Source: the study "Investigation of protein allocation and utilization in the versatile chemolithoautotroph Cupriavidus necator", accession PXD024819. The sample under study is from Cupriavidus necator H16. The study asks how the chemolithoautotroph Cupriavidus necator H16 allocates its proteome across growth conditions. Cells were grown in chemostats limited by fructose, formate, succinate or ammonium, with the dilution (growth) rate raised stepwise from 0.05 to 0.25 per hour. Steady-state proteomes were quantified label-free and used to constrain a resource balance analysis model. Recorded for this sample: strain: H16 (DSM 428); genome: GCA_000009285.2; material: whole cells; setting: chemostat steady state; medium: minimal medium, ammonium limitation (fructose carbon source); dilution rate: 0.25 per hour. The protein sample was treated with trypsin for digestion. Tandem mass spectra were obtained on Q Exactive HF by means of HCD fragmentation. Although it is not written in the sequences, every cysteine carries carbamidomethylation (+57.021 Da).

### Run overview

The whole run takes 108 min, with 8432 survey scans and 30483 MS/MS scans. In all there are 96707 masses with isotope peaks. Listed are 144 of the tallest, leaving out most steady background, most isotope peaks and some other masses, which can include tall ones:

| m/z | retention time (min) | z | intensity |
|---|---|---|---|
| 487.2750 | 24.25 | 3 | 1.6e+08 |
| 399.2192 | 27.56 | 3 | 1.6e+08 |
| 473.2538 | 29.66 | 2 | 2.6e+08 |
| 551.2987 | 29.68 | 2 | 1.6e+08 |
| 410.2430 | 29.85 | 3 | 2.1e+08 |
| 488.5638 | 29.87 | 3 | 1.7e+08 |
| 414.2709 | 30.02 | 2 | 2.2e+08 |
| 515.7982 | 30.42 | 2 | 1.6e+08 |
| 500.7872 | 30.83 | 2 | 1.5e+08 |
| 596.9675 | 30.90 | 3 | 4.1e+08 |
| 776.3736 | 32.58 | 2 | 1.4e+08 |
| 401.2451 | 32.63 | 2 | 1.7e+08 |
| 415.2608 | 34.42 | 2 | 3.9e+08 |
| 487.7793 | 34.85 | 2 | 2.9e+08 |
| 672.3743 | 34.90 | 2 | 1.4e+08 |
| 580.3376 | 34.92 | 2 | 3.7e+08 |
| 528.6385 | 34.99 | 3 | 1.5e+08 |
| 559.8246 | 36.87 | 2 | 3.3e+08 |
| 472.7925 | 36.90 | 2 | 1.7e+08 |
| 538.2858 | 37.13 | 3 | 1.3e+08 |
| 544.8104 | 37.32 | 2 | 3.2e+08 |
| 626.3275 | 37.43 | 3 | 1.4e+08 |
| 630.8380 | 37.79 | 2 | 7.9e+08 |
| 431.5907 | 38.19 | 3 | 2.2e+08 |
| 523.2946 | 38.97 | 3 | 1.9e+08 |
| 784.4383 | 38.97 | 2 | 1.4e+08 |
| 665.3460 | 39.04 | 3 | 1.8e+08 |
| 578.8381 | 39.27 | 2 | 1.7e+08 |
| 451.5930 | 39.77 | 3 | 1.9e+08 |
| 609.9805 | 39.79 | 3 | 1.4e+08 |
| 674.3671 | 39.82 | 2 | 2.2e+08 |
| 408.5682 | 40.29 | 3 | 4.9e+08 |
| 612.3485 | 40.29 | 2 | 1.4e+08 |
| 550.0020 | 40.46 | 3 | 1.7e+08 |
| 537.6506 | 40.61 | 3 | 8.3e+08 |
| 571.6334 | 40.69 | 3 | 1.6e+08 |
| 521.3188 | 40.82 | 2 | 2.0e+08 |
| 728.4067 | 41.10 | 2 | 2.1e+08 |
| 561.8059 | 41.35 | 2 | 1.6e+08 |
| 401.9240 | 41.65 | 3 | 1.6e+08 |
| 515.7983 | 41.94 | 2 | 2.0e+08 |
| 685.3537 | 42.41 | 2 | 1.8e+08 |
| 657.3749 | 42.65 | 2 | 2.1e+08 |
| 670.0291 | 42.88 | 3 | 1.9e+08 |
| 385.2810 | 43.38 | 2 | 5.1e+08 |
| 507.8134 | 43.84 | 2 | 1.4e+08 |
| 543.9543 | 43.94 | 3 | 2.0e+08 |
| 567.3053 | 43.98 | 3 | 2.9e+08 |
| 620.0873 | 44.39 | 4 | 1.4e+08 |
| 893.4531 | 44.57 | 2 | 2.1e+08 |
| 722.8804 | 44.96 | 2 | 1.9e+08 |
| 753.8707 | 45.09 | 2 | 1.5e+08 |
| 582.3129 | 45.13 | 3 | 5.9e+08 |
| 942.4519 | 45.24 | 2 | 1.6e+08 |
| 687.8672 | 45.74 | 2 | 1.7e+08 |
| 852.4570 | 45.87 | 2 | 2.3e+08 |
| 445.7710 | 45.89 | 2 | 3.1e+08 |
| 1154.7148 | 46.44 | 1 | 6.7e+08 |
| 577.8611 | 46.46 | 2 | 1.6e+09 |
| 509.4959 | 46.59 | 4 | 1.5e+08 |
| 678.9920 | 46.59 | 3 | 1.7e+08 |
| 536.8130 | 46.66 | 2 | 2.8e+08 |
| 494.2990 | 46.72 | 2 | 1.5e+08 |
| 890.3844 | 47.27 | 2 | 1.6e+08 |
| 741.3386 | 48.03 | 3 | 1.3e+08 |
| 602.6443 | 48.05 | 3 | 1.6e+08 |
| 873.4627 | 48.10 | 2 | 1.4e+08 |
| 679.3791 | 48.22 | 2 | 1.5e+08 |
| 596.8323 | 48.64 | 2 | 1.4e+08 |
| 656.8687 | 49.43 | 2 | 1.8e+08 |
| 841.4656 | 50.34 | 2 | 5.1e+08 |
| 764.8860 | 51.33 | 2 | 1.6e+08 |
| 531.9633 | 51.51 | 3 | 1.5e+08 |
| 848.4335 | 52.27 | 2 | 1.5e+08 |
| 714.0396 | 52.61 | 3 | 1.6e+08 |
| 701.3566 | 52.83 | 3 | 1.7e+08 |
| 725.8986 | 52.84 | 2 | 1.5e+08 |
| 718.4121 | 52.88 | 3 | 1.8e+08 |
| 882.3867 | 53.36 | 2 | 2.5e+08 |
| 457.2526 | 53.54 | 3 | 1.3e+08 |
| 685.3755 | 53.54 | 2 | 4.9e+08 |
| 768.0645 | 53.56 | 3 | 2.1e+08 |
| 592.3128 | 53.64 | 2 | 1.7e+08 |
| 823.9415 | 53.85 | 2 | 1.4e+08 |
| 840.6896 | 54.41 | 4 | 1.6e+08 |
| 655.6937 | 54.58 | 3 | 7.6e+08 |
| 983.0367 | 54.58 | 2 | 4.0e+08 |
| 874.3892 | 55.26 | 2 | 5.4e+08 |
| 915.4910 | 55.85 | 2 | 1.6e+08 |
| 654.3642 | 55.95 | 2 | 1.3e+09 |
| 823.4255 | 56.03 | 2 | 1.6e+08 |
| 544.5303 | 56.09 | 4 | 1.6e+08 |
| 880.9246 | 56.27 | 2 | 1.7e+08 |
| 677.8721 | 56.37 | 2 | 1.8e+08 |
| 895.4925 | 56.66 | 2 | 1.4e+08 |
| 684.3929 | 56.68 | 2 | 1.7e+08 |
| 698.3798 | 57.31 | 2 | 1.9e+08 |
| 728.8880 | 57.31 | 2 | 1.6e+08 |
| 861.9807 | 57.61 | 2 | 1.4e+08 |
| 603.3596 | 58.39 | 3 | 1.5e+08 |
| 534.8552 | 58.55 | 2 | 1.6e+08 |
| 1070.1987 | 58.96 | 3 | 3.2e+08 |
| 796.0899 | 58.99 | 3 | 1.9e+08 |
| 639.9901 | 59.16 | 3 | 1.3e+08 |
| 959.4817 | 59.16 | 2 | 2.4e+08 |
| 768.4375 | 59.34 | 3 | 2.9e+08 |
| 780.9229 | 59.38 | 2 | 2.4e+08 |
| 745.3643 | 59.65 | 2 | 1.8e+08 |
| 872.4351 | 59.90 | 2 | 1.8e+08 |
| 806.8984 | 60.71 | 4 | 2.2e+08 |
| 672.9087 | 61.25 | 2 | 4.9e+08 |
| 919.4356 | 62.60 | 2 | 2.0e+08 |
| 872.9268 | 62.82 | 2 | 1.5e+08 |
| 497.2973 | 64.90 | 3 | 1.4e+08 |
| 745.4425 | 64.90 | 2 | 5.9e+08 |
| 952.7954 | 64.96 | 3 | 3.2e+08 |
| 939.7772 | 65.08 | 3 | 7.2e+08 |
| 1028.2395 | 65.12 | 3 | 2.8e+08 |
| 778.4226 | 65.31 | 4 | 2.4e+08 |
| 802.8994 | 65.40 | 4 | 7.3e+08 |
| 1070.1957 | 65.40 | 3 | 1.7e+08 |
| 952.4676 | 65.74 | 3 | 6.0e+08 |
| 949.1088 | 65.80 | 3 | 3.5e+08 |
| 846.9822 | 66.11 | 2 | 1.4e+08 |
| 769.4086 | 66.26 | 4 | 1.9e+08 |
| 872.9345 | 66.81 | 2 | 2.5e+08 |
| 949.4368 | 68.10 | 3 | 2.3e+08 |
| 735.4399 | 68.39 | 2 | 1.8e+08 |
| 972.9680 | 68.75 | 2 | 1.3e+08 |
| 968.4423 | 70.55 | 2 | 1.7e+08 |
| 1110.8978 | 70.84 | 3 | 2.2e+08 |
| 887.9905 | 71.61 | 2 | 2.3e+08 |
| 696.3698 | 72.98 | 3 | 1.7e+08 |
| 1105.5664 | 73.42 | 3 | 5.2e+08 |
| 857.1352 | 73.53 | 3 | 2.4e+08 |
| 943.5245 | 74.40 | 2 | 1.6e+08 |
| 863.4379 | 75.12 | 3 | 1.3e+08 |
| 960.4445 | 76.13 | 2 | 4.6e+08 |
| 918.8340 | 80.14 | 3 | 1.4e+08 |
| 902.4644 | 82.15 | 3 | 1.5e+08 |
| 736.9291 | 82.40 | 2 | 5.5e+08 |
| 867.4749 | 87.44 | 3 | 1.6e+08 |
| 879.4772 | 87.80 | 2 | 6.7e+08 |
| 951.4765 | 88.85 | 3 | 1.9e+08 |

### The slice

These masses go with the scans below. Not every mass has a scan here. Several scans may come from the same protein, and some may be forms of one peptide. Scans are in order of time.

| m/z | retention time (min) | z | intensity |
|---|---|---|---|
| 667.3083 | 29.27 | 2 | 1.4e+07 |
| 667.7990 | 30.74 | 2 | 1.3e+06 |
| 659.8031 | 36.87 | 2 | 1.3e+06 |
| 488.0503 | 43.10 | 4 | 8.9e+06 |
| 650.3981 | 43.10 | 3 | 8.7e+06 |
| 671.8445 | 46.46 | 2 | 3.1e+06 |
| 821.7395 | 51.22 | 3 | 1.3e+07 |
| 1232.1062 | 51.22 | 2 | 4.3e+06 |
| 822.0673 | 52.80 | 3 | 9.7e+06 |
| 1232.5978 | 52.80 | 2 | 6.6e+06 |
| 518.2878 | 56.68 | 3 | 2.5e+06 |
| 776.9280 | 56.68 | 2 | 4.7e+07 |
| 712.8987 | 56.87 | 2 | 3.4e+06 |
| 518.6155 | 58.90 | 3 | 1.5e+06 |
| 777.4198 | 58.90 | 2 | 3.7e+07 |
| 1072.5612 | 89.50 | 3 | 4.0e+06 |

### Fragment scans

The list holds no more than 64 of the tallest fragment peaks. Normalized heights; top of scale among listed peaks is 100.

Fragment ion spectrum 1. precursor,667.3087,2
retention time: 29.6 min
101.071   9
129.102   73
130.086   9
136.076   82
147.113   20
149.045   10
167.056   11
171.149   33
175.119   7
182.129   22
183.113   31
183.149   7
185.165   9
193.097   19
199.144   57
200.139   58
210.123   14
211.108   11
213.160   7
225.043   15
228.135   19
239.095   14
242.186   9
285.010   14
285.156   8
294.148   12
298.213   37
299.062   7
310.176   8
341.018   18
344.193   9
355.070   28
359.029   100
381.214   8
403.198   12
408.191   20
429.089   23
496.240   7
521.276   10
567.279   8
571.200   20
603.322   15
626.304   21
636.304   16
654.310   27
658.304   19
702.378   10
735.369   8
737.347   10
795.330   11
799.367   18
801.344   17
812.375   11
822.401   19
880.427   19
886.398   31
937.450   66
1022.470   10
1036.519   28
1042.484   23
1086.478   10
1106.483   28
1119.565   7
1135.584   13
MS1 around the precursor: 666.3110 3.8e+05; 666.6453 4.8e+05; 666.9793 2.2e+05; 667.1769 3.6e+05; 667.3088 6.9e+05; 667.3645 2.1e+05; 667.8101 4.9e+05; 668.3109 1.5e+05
Interpreted peaks:
- 147.113: y1 +K
- 294.148: y2 +M[Oxidation]
- 408.191: y3 +N
- 521.276: y4 +I
- 636.304: y5 +D
- 799.367: y6 +Y
- 886.398: y7 +S
- 1106.483: y9 +GY
- 228.135: b2 +QV
- 285.156: b3 +G
- 129.102: y1-H2O
- 130.086: y1-NH3
- 344.193: y3-CH4SO
- 735.369: y6-CH4SO
- 822.401: y7-CH4SO
- 1042.484: y9-CH4SO
- 210.123: b2-H2O
- 211.108: b2-NH3
- 795.330: b7-H2O
- 101.071: a1
- 200.139: a2
- 658.304: p-H2O 2+
- 136.076: imm Y
Rank 1: QVGYSYDINM[Oxidation]K, probability 0.99
Likely interfering peptide: VVVVGGGYGGATAAR, 2+, precursor 667.37. Ions: y1 175.119, b2 199.144, b3 298.213, y7 603.322, y10 880.427, y11 937.450, y12 1036.519, y13 1135.584

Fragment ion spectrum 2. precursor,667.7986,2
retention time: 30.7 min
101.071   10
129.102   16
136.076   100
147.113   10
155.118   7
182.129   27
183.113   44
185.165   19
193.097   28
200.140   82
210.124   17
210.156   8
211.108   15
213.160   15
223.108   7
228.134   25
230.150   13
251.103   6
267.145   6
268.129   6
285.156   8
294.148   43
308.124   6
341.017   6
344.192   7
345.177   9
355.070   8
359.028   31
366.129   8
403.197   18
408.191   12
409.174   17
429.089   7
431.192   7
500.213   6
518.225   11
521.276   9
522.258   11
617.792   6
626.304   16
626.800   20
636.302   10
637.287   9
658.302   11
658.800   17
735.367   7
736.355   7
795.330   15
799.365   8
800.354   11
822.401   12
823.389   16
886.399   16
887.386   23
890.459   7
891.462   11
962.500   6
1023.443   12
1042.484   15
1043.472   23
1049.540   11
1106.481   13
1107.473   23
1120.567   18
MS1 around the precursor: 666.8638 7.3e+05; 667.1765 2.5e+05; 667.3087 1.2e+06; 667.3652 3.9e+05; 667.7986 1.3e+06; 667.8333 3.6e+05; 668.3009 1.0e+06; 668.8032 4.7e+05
Compared with scan 1, the neutral mass is about 0.98 Da heavier. Shared peaks include that scan's b2, b3, y1 and y2. Shifted by that mass: that scan's y3 to 409.174, y4 to 522.258, y5 to 637.287, y6 to 800.354, y7 to 887.386.
Interpreted peaks:
- 147.113: y1 +K
- 294.148: y2 +M[Oxidation]
- 409.174: y3 +N[Deamidated]
- 522.258: y4 +I
- 637.287: y5 +D
- 800.354: y6 +Y
- 887.386: y7 +S
- 1107.473: y9 +GY
- 228.134: b2 +QV
- 285.156: b3 +G
- 129.102: y1-H2O
- 230.150: y2-CH4SO
- 345.177: y3-CH4SO
- 736.355: y6-CH4SO
- 823.389: y7-CH4SO
- 1043.472: y9-CH4SO
- 210.124: b2-H2O
- 211.108: b2-NH3
- 267.145: b3-H2O
- 268.129: b3-NH3
- 431.192: b4-NH3
- 518.225: b5-NH3
- 795.330: b7-H2O
- 1023.443: b9-H2O
- 101.071: a1
- 200.140: a2
- 658.800: p-H2O 2+
- 223.108: int YS-CO
- 251.103: int YS
- 308.124: int GYS
- 366.129: int SYD
- 136.076: imm Y
Rank 1: QVGYSYDIN[Deamidated]M[Oxidation]K, probability 0.95

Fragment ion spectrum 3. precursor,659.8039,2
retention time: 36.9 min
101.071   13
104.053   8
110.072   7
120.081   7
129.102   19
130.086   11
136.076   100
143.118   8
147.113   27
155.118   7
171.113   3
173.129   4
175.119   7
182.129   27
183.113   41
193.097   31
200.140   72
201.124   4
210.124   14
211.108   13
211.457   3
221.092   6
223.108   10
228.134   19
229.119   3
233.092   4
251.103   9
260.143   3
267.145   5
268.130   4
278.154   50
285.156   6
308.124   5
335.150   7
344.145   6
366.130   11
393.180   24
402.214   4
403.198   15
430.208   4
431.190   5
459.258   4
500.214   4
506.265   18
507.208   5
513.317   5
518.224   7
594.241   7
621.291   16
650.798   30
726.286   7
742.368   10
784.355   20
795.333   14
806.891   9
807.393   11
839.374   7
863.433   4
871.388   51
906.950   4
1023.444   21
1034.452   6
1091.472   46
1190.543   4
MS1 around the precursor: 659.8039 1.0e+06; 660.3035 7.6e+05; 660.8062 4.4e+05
Relative to scan 2, this peptide measures about 15.99 Da lighter. The peaks in common include scan 2's b2, b3 and y1. Shifted by that mass: scan 2's y2 to 278.154, y3 to 393.180, y4 to 506.265, y5 to 621.291, y6 to 784.355.
Interpreted peaks:
- 147.113: y1 +K
- 278.154: y2 +M
- 393.180: y3 +N[Deamidated]
- 506.265: y4 +I
- 621.291: y5 +D
- 784.355: y6 +Y
- 871.388: y7 +S
- 1034.452: y8 +Y
- 1091.472: y9 +G
- 1190.543: y10 +V
- 228.134: b2 +QV
- 285.156: b3 +G
- 129.102: y1-H2O
- 130.086: y1-NH3
- 260.143: y2-H2O
- 210.124: b2-H2O
- 211.108: b2-NH3
- 267.145: b3-H2O
- 268.130: b3-NH3
- 430.208: b4-H2O
- 431.190: b4-NH3
- 518.224: b5-NH3
- 795.333: b7-H2O
- 1023.444: b9-H2O
- 101.071: a1
- 200.140: a2
- 650.798: p-H2O 2+
- 193.097: int GY-CO
- 201.124: int DI-CO
- 221.092: int GY
- 223.108: int YS-CO
- 229.119: int DI
- 233.092: int YS-H2O
- 251.103: int YS
- 308.124: int GYS
- 344.145: int DIN[Deamidated]
- 366.130: int SYD
- 507.208: int YDIN[Deamidated]
- 104.053: imm M
- 136.076: imm Y
Rank 1: QVGYSYDIN[Deamidated]MK, probability 0.99

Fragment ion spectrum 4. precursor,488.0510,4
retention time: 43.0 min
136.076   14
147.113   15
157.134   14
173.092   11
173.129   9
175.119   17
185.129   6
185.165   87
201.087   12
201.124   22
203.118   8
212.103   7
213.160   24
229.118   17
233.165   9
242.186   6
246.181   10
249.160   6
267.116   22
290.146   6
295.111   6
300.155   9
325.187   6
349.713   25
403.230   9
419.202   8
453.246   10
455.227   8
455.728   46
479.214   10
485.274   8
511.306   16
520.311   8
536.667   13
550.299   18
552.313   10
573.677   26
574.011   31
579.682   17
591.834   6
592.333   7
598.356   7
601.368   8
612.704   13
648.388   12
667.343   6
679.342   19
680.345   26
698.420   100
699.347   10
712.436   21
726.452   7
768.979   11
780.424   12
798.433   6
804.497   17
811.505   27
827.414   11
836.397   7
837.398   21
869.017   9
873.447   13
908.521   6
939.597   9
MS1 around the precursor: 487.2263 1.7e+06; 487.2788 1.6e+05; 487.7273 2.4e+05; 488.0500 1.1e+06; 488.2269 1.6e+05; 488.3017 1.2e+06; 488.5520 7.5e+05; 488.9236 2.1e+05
Interpreted peaks:
- 147.113: y1 +K
- 246.181: y2 +V
- 601.368: y5 +NLQ
- 698.420: y6 +P
- 349.713: y6 2+
- 811.505: y7 +L
- 939.597: y8 +K
- 648.388: y11 2+ +DQL
- 712.436: y12 2+ +K
- 768.979: y13 2+ +I
- 804.497: y14 2+ +A
- 536.667: y14 3+
- 869.017: y15 2+ +E
- 579.682: y15 3+
- 612.704: y16 3+ +V
- 213.160: b2 +IV
- 185.165: a2
- 157.134: int AI-CO
- 173.092: int EA-CO
- 185.129: int AI
- 201.087: int EA
- 201.124: int VE-CO
- 212.103: int PN
- 229.118: int VE
- 242.186: int IK
- 300.155: int VEA
- 325.187: int LPN
- 453.246: int PNLQ
- 485.274: int IKDQ
- 552.313: int PNLQV
Rank 1: IVEAIKDQLKLPNLQVK, probability 0.99

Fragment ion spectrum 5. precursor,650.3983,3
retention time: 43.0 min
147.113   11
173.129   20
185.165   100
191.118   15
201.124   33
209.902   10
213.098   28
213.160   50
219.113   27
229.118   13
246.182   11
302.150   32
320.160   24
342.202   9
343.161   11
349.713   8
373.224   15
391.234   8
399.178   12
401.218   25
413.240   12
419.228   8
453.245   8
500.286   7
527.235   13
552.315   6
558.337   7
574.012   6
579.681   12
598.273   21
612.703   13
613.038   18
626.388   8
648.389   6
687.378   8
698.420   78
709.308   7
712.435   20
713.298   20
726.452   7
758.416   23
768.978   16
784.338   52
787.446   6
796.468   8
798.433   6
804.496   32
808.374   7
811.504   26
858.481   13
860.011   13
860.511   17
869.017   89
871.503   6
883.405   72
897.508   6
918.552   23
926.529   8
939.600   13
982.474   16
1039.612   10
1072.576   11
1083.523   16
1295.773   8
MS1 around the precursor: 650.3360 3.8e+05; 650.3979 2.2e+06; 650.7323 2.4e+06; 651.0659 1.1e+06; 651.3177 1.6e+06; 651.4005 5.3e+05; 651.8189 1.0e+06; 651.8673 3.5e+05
The same neutral mass as scan 4, at another charge and at about the same time. Recurring here: that scan's y8, y11 2+, y12 2+, y13 2+, y14 2+, y15 2+, y15 3+ and y16 3+.
Interpreted peaks:
- 147.113: y1 +K
- 246.182: y2 +V
- 698.420: y6
- 349.713: y6 2+
- 811.504: y7 +L
- 939.600: y8 +K
- 1295.773: y11 +DQL
- 648.389: y11 2+
- 712.435: y12 2+ +K
- 768.978: y13 2+ +I
- 804.496: y14 2+ +A
- 869.017: y15 2+ +E
- 579.681: y15 3+
- 918.552: y16 2+ +V
- 612.703: y16 3+
- 213.160: b2 +IV
- 342.202: b3 +E
- 413.240: b4 +A
- 897.508: b8
- 626.388: b11 2+ +LKL
- 860.011: y15-H2O 2+
- 860.511: y15-NH3 2+
- 185.165: a2
- 201.124: int VE-CO
- 229.118: int VE
- 453.245: int PNLQ
- 552.315: int PNLQV
- 613.038: y16 3+ M+1
Rank 1: IVEAIKDQLKLPNLQVK, probability 0.99
Likely interfering peptide: FATVVADAGAWHG, 2+, precursor 651.32. Ions: y2 213.098, b2 219.113, b3 320.160, y3 399.178, b4 419.228, y5 527.235, y6 598.273, y7 713.298, y8 784.338, y9 883.405, y10 982.474, y11 1083.523

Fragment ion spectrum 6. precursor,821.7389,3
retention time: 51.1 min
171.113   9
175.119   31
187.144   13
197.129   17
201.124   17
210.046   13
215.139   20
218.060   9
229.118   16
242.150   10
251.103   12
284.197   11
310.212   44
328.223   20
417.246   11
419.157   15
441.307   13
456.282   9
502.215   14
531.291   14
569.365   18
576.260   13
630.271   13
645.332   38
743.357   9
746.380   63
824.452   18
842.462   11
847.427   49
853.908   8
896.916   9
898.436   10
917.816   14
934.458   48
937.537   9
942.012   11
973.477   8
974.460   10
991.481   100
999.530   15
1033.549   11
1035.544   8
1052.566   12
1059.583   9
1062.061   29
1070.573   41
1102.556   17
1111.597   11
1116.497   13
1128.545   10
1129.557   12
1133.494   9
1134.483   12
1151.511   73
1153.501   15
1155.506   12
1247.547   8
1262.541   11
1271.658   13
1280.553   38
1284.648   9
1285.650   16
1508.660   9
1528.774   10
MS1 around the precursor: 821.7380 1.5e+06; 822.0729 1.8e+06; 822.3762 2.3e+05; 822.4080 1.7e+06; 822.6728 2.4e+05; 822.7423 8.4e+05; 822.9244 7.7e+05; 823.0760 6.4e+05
Interpreted peaks:
- 175.119: y1 +R
- 417.246: y3 +LE
- 531.291: y4 +N
- 645.332: y5 +N
- 746.380: y6 +T
- 847.427: y7 +T
- 934.458: y8 +S
- 991.481: y9 +G
- 1151.511: y10 +C
- 576.260: y10 2+
- 1280.553: y11 +E
- 1508.660: y13 +DI
- 215.139: b2 +IT
- 328.223: b3 +L
- 441.307: b4 +L
- 569.365: b5 +Q
- 842.462: b8 +N[Deamidated]GT
- 1070.573: b10 +ID
- 973.477: y9-H2O
- 974.460: y9-NH3
- 1133.494: y10-H2O
- 1134.483: y10-NH3
- 1262.541: y11-H2O
- 197.129: b2-H2O
- 310.212: b3-H2O
- 824.452: b8-H2O
- 937.537: b9-H2O
- 1052.566: b10-H2O
- 187.144: a2
- 201.124: int ID-CO
- 218.060: int CG
- 229.118: int ID
- 242.150: int LQ
- 456.282: int TLLQ
Rank 1: ITLLQN[Deamidated]GTIDIECGSTTNNLER, probability 0.95

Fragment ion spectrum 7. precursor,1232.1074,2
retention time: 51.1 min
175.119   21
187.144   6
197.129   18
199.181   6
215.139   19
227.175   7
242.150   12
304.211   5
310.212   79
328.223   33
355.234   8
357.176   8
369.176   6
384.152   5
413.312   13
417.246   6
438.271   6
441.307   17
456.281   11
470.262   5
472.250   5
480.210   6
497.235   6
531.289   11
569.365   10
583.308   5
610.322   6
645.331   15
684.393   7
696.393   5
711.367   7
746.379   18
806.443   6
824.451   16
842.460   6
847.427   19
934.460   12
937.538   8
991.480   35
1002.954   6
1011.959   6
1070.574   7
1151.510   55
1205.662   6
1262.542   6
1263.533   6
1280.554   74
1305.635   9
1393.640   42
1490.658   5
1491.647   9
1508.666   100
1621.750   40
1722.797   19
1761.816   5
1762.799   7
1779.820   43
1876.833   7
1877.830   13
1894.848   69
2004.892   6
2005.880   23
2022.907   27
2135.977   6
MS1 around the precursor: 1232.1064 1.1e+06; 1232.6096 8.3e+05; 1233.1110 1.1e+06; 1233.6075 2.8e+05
The same neutral mass as scan 6, in a different charge state and at about the same time. Recurring here: that scan's y5, y6, y7, y8, y9, y10, y11 and y13.
Interpreted peaks:
- 175.119: y1 +R
- 417.246: y3 +LE
- 531.289: y4 +N
- 645.331: y5 +N
- 746.379: y6 +T
- 847.427: y7 +T
- 934.460: y8 +S
- 991.480: y9 +G
- 1151.510: y10 +C
- 1280.554: y11 +E
- 1393.640: y12 +I
- 1508.666: y13 +D
- 1621.750: y14 +I
- 1722.797: y15 +T
- 1779.820: y16 +G
- 1894.848: y17 +N[Deamidated]
- 2022.907: y18 +Q
- 1011.959: y18 2+
- 2135.977: y19 +L
- 215.139: b2 +IT
- 328.223: b3 +L
- 441.307: b4 +L
- 569.365: b5 +Q
- 684.393: b6 +N[Deamidated]
- 842.460: b8 +GT
- 1070.574: b10 +ID
- 1262.542: y11-H2O
- 1263.533: y11-NH3
- 1490.658: y13-H2O
- 1491.647: y13-NH3
- 1761.816: y16-H2O
- 1762.799: y16-NH3
- 1876.833: y17-H2O
- 1877.830: y17-NH3
- 2004.892: y18-H2O
- 2005.880: y18-NH3
- 1002.954: y18-H2O 2+
- 197.129: b2-H2O
- 310.212: b3-H2O
- 824.451: b8-H2O
- 937.538: b9-H2O
- 187.144: a2
- 413.312: a4
- 199.181: int LL-CO
- 227.175: int LL
- 242.150: int LQ
- 355.234: int LLQ
- 357.176: int LQN[Deamidated]
- 456.281: int TLLQ
- 470.262: int LLQN[Deamidated]
Rank 1: ITLLQN[Deamidated]GTIDIECGSTTNNLER, probability 0.99

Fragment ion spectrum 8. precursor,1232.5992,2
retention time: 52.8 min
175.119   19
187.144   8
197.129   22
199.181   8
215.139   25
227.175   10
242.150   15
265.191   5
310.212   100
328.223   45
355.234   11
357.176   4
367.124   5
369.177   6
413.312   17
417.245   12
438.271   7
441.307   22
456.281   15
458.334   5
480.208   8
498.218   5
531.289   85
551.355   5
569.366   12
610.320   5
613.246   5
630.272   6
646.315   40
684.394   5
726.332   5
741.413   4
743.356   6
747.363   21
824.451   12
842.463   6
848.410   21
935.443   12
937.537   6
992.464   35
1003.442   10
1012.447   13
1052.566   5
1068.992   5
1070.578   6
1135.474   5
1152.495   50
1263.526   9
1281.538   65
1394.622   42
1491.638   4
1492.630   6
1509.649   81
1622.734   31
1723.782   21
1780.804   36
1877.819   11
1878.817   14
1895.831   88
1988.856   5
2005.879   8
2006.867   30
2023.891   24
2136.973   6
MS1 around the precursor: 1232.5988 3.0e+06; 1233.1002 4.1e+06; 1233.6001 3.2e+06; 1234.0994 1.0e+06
Compared with scan 7, this peptide measures about 0.98 Da heavier. Shared peaks include that scan's b4, b5, b6, b8, b10, y1, y3 and y4. Moved by the same mass: scan 7's y5 to 646.315, y6 to 747.363, y7 to 848.410, y8 to 935.443, y9 to 992.464.
Interpreted peaks:
- 175.119: y1 +R
- 417.245: y3 +LE
- 531.289: y4 +N
- 646.315: y5 +N[Deamidated]
- 747.363: y6 +T
- 848.410: y7 +T
- 935.443: y8 +S
- 992.464: y9 +G
- 1152.495: y10 +C
- 1281.538: y11 +E
- 1394.622: y12 +I
- 1509.649: y13 +D
- 1622.734: y14 +I
- 1723.782: y15 +T
- 1780.804: y16 +G
- 1895.831: y17 +N[Deamidated]
- 2023.891: y18 +Q
- 1012.447: y18 2+
- 2136.973: y19 +L
- 1068.992: y19 2+
- 215.139: b2 +IT
- 328.223: b3 +L
- 441.307: b4 +L
- 569.366: b5 +Q
- 684.394: b6 +N[Deamidated]
- 741.413: b7 +G
- 842.463: b8 +T
- 1070.578: b10 +ID
- 1135.474: y10-NH3
- 1263.526: y11-H2O
- 1491.638: y13-H2O
- 1492.630: y13-NH3
- 1877.819: y17-H2O
- 1878.817: y17-NH3
- 2005.879: y18-H2O
- 2006.867: y18-NH3
- 1003.442: y18-H2O 2+
- 197.129: b2-H2O
- 310.212: b3-H2O
- 551.355: b5-H2O
- 824.451: b8-H2O
- 937.537: b9-H2O
- 1052.566: b10-H2O
- 187.144: a2
- 413.312: a4
- 199.181: int LL-CO
- 227.175: int LL
- 242.150: int LQ
- 355.234: int LLQ
- 357.176: int LQN[Deamidated]
- 456.281: int TLLQ
Rank 1: ITLLQN[Deamidated]GTIDIECGSTTN[Deamidated]NLER, probability 0.95

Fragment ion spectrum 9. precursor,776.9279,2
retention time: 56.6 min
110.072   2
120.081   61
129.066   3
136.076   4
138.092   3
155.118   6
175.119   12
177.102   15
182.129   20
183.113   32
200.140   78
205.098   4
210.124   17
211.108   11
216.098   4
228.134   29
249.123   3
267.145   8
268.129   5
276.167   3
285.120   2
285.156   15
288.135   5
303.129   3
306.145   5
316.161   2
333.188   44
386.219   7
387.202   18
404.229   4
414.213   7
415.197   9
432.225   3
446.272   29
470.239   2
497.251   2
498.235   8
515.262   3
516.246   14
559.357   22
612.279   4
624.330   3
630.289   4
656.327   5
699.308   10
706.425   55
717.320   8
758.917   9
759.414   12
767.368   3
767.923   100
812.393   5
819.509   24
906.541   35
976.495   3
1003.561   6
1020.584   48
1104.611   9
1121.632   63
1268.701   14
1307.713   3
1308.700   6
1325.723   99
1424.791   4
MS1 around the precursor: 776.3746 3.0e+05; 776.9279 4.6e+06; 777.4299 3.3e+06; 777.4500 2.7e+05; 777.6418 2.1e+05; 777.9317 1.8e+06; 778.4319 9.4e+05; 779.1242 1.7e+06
Interpreted peaks:
- 175.119: y1 +R
- 276.167: y2 +T
- 333.188: y3 +G
- 446.272: y4 +I
- 559.357: y5 +I
- 706.425: y6 +F
- 819.509: y7 +I
- 906.541: y8 +S
- 1020.584: y9 +N
- 1121.632: y10 +T
- 1268.701: y11 +F
- 1325.723: y12 +G
- 1424.791: y13 +V
- 228.134: b2 +QV
- 285.156: b3 +G
- 432.225: b4 +F
- 316.161: y3-NH3
- 1003.561: y9-NH3
- 1104.611: y10-NH3
- 1307.713: y12-H2O
- 1308.700: y12-NH3
- 210.124: b2-H2O
- 211.108: b2-NH3
- 267.145: b3-H2O
- 268.129: b3-NH3
- 414.213: b4-H2O
- 415.197: b4-NH3
- 515.262: b5-H2O
- 516.246: b5-NH3
- 630.289: b6-NH3
- 717.320: b7-NH3
- 976.495: b9-H2O
- 200.140: a2
- 404.229: a4
- 767.923: p-H2O 2+
- 177.102: int GF-CO
- 205.098: int GF
- 216.098: int TN
- 249.123: int FT
- 285.120: int TNS-H2O
- 288.135: int GFT-H2O
- 303.129: int TNS
- 306.145: int GFT
- 120.081: imm F
Rank 1: QVGFTNSIFIIGTR, probability 0.99

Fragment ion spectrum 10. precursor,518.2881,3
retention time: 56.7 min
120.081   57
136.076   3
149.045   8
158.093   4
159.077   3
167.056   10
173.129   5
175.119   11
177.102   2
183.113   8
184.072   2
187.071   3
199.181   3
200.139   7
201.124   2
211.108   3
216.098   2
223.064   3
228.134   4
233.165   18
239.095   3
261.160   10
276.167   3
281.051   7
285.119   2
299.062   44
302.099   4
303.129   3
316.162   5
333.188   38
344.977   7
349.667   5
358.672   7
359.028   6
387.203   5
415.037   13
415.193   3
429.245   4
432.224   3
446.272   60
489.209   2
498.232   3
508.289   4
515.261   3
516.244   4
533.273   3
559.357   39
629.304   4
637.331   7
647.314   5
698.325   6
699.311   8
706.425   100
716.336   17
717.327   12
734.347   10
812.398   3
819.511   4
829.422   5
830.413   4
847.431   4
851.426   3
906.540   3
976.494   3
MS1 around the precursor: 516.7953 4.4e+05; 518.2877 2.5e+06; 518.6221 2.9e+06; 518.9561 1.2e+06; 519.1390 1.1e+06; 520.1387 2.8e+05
The same neutral mass as scan 9, at another charge and at about the same time. Shared peaks include scan 9's y1, y2, y3, y4, y5, y6, y7 and y8.
Interpreted peaks:
- 175.119: y1 +R
- 276.167: y2 +T
- 333.188: y3 +G
- 446.272: y4 +I
- 559.357: y5 +I
- 706.425: y6 +F
- 819.511: y7 +I
- 906.540: y8 +S
- 228.134: b2 +QV
- 432.224: b4 +GF
- 533.273: b5 +T
- 647.314: b6 +N
- 734.347: b7 +S
- 847.431: b8 +I
- 158.093: y1-NH3
- 316.162: y3-NH3
- 429.245: y4-NH3
- 211.108: b2-NH3
- 415.193: b4-NH3
- 515.261: b5-H2O
- 516.244: b5-NH3
- 629.304: b6-H2O
- 716.336: b7-H2O
- 717.327: b7-NH3
- 829.422: b8-H2O
- 976.494: b9-H2O
- 200.139: a2
- 159.077: int GT
- 173.129: int SI-CO
- 183.113: int SI-H2O
- 201.124: int SI
- 216.098: int TN
- 233.165: int IF-CO
- 261.160: int IF
- 285.119: int TNS-H2O
- 303.129: int TNS
- 120.081: imm F
Rank 1: QVGFTNSIFIIGTR, probability 0.99

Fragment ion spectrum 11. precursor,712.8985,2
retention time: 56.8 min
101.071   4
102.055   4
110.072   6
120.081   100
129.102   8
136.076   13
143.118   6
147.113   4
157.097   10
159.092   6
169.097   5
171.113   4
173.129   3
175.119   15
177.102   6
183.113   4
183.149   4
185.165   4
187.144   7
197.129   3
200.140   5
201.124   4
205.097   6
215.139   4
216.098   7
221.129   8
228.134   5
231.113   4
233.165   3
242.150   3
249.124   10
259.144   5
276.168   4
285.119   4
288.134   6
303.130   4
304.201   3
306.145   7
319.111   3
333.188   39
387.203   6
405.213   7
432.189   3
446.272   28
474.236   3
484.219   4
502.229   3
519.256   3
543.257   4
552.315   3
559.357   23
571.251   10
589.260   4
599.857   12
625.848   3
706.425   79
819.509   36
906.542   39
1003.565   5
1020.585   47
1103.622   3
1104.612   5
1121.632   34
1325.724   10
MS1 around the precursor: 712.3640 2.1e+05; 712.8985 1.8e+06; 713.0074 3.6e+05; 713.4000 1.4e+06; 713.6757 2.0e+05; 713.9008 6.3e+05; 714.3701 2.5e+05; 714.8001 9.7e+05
Compared with scan 9, this peptide measures about 128.06 Da lighter. Shared peaks include that scan's y4, y5, y6, y7, y8, y9, y10 and y12. Shifted by that mass: that scan's b3 to 157.097 (b2 here).
Interpreted peaks:
- 175.119: y1 +R
- 276.168: y2 +T
- 333.188: y3 +G
- 446.272: y4 +I
- 559.357: y5 +I
- 706.425: y6 +F
- 819.509: y7 +I
- 906.542: y8 +S
- 1020.585: y9 +N
- 1121.632: y10 +T
- 1325.724: y12 +GF
- 157.097: b2 +VG
- 405.213: b4 +FT
- 519.256: b5 +N
- 1003.565: y9-NH3
- 1103.622: y10-H2O
- 1104.612: y10-NH3
- 552.315: y10-H2O 2+
- 625.848: y11-H2O 2+
- 387.203: b4-H2O
- 502.229: b5-NH3
- 589.260: b6-NH3
- 129.102: a2
- 143.118: int IG-CO
- 171.113: int IG
- 173.129: int SI-CO
- 177.102: int GF-CO
- 183.113: int SI-H2O
- 201.124: int SI
- 205.097: int GF
- 216.098: int TN
- 221.129: int FT-CO
- 231.113: int FT-H2O
- 249.124: int FT
- 285.119: int TNS-H2O
- 288.134: int GFT-H2O
- 303.130: int TNS
- 306.145: int GFT
- 120.081: imm F
Rank 1: VGFTNSIFIIGTR, probability 0.99

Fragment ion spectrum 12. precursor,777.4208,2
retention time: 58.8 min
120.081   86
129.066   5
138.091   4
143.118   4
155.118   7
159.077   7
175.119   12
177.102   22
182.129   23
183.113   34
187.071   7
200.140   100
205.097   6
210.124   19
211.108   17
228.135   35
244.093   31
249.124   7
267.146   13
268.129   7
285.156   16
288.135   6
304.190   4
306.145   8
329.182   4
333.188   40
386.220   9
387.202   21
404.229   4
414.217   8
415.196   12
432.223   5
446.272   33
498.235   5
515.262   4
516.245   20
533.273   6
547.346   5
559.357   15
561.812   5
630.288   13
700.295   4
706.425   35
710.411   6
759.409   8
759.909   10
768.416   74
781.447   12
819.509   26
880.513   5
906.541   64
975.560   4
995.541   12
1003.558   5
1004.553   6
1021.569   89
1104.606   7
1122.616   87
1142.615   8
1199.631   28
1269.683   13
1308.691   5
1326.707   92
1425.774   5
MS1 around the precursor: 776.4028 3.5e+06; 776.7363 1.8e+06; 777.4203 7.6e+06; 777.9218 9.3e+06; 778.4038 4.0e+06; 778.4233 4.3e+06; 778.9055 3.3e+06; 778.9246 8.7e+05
Against scan 10, the neutral mass is about 0.98 Da heavier. The peaks in common include that scan's b5, y1, y3, y4, y5, y6, y7 and y8.
Interpreted peaks:
- 175.119: y1 +R
- 333.188: y3 +GT
- 446.272: y4 +I
- 559.357: y5 +I
- 706.425: y6 +F
- 819.509: y7 +I
- 906.541: y8 +S
- 1021.569: y9 +N[Deamidated]
- 1122.616: y10 +T
- 561.812: y10 2+
- 1269.683: y11 +F
- 1326.707: y12 +G
- 1425.774: y13 +V
- 228.135: b2 +QV
- 285.156: b3 +G
- 432.223: b4 +F
- 533.273: b5 +T
- 1003.558: y9-H2O
- 1104.606: y10-H2O
- 1308.691: y12-H2O
- 210.124: b2-H2O
- 211.108: b2-NH3
- 267.146: b3-H2O
- 268.129: b3-NH3
- 414.217: b4-H2O
- 415.196: b4-NH3
- 515.262: b5-H2O
- 516.245: b5-NH3
- 630.288: b6-H2O
- 200.140: a2
- 404.229: a4
- 768.416: p-H2O 2+
- 159.077: int GT
- 177.102: int GF-CO
- 205.097: int GF
- 249.124: int FT
- 288.135: int GFT-H2O
- 306.145: int GFT
- 120.081: imm F
- 1004.553: y9-H2O M+1
Rank 1: QVGFTN[Deamidated]SIFIIGTR, probability 0.99

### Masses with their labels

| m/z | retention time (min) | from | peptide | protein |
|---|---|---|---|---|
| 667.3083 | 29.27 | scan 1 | QVGYSYDINM[Oxidation]K | ABC-type transporter, periplasmic component: PAAT family (Q0KEE9) |
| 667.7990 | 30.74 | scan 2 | QVGYSYDIN[Deamidated]M[Oxidation]K | ABC-type transporter, periplasmic component: PAAT family (Q0KEE9) |
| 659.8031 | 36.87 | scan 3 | QVGYSYDIN[Deamidated]MK | ABC-type transporter, periplasmic component: PAAT family (Q0KEE9) |
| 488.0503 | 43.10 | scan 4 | IVEAIKDQLKLPNLQVK | ABC-type transporter, periplasmic component: PAAT family (Q0KEE9) |
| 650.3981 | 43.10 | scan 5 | IVEAIKDQLKLPNLQVK | ABC-type transporter, periplasmic component: PAAT family (Q0KEE9) |
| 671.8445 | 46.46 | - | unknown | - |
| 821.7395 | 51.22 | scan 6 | ITLLQN[Deamidated]GTIDIECGSTTNNLER | ABC-type transporter, periplasmic component: PAAT family (Q0KEE9) |
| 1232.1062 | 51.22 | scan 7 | ITLLQN[Deamidated]GTIDIECGSTTNNLER | ABC-type transporter, periplasmic component: PAAT family (Q0KEE9) |
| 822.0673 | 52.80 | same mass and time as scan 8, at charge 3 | ITLLQN[Deamidated]GTIDIECGSTTN[Deamidated]NLER | ABC-type transporter, periplasmic component: PAAT family (Q0KEE9) |
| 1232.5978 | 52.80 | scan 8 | ITLLQN[Deamidated]GTIDIECGSTTN[Deamidated]NLER | ABC-type transporter, periplasmic component: PAAT family (Q0KEE9) |
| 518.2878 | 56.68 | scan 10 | QVGFTNSIFIIGTR | ABC-type transporter, periplasmic component: PAAT family (Q0KEE9) |
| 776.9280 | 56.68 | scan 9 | QVGFTNSIFIIGTR | ABC-type transporter, periplasmic component: PAAT family (Q0KEE9) |
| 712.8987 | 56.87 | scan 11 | VGFTNSIFIIGTR | ABC-type transporter, periplasmic component: PAAT family (Q0KEE9) |
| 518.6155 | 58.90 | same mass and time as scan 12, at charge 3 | QVGFTN[Deamidated]SIFIIGTR | ABC-type transporter, periplasmic component: PAAT family (Q0KEE9) |
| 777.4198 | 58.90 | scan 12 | QVGFTN[Deamidated]SIFIIGTR | ABC-type transporter, periplasmic component: PAAT family (Q0KEE9) |
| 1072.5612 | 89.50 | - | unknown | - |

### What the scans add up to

- Scans 1, 2, 3, 4, 5, 6, 7, 8, 9, 10, 11 and 12: 5 peptides of ABC-type transporter, periplasmic component: PAAT family (H16_A0472, Q0KEE9). These scans cover residues 59-86, 96-117 and 120-133 of its 299 residues.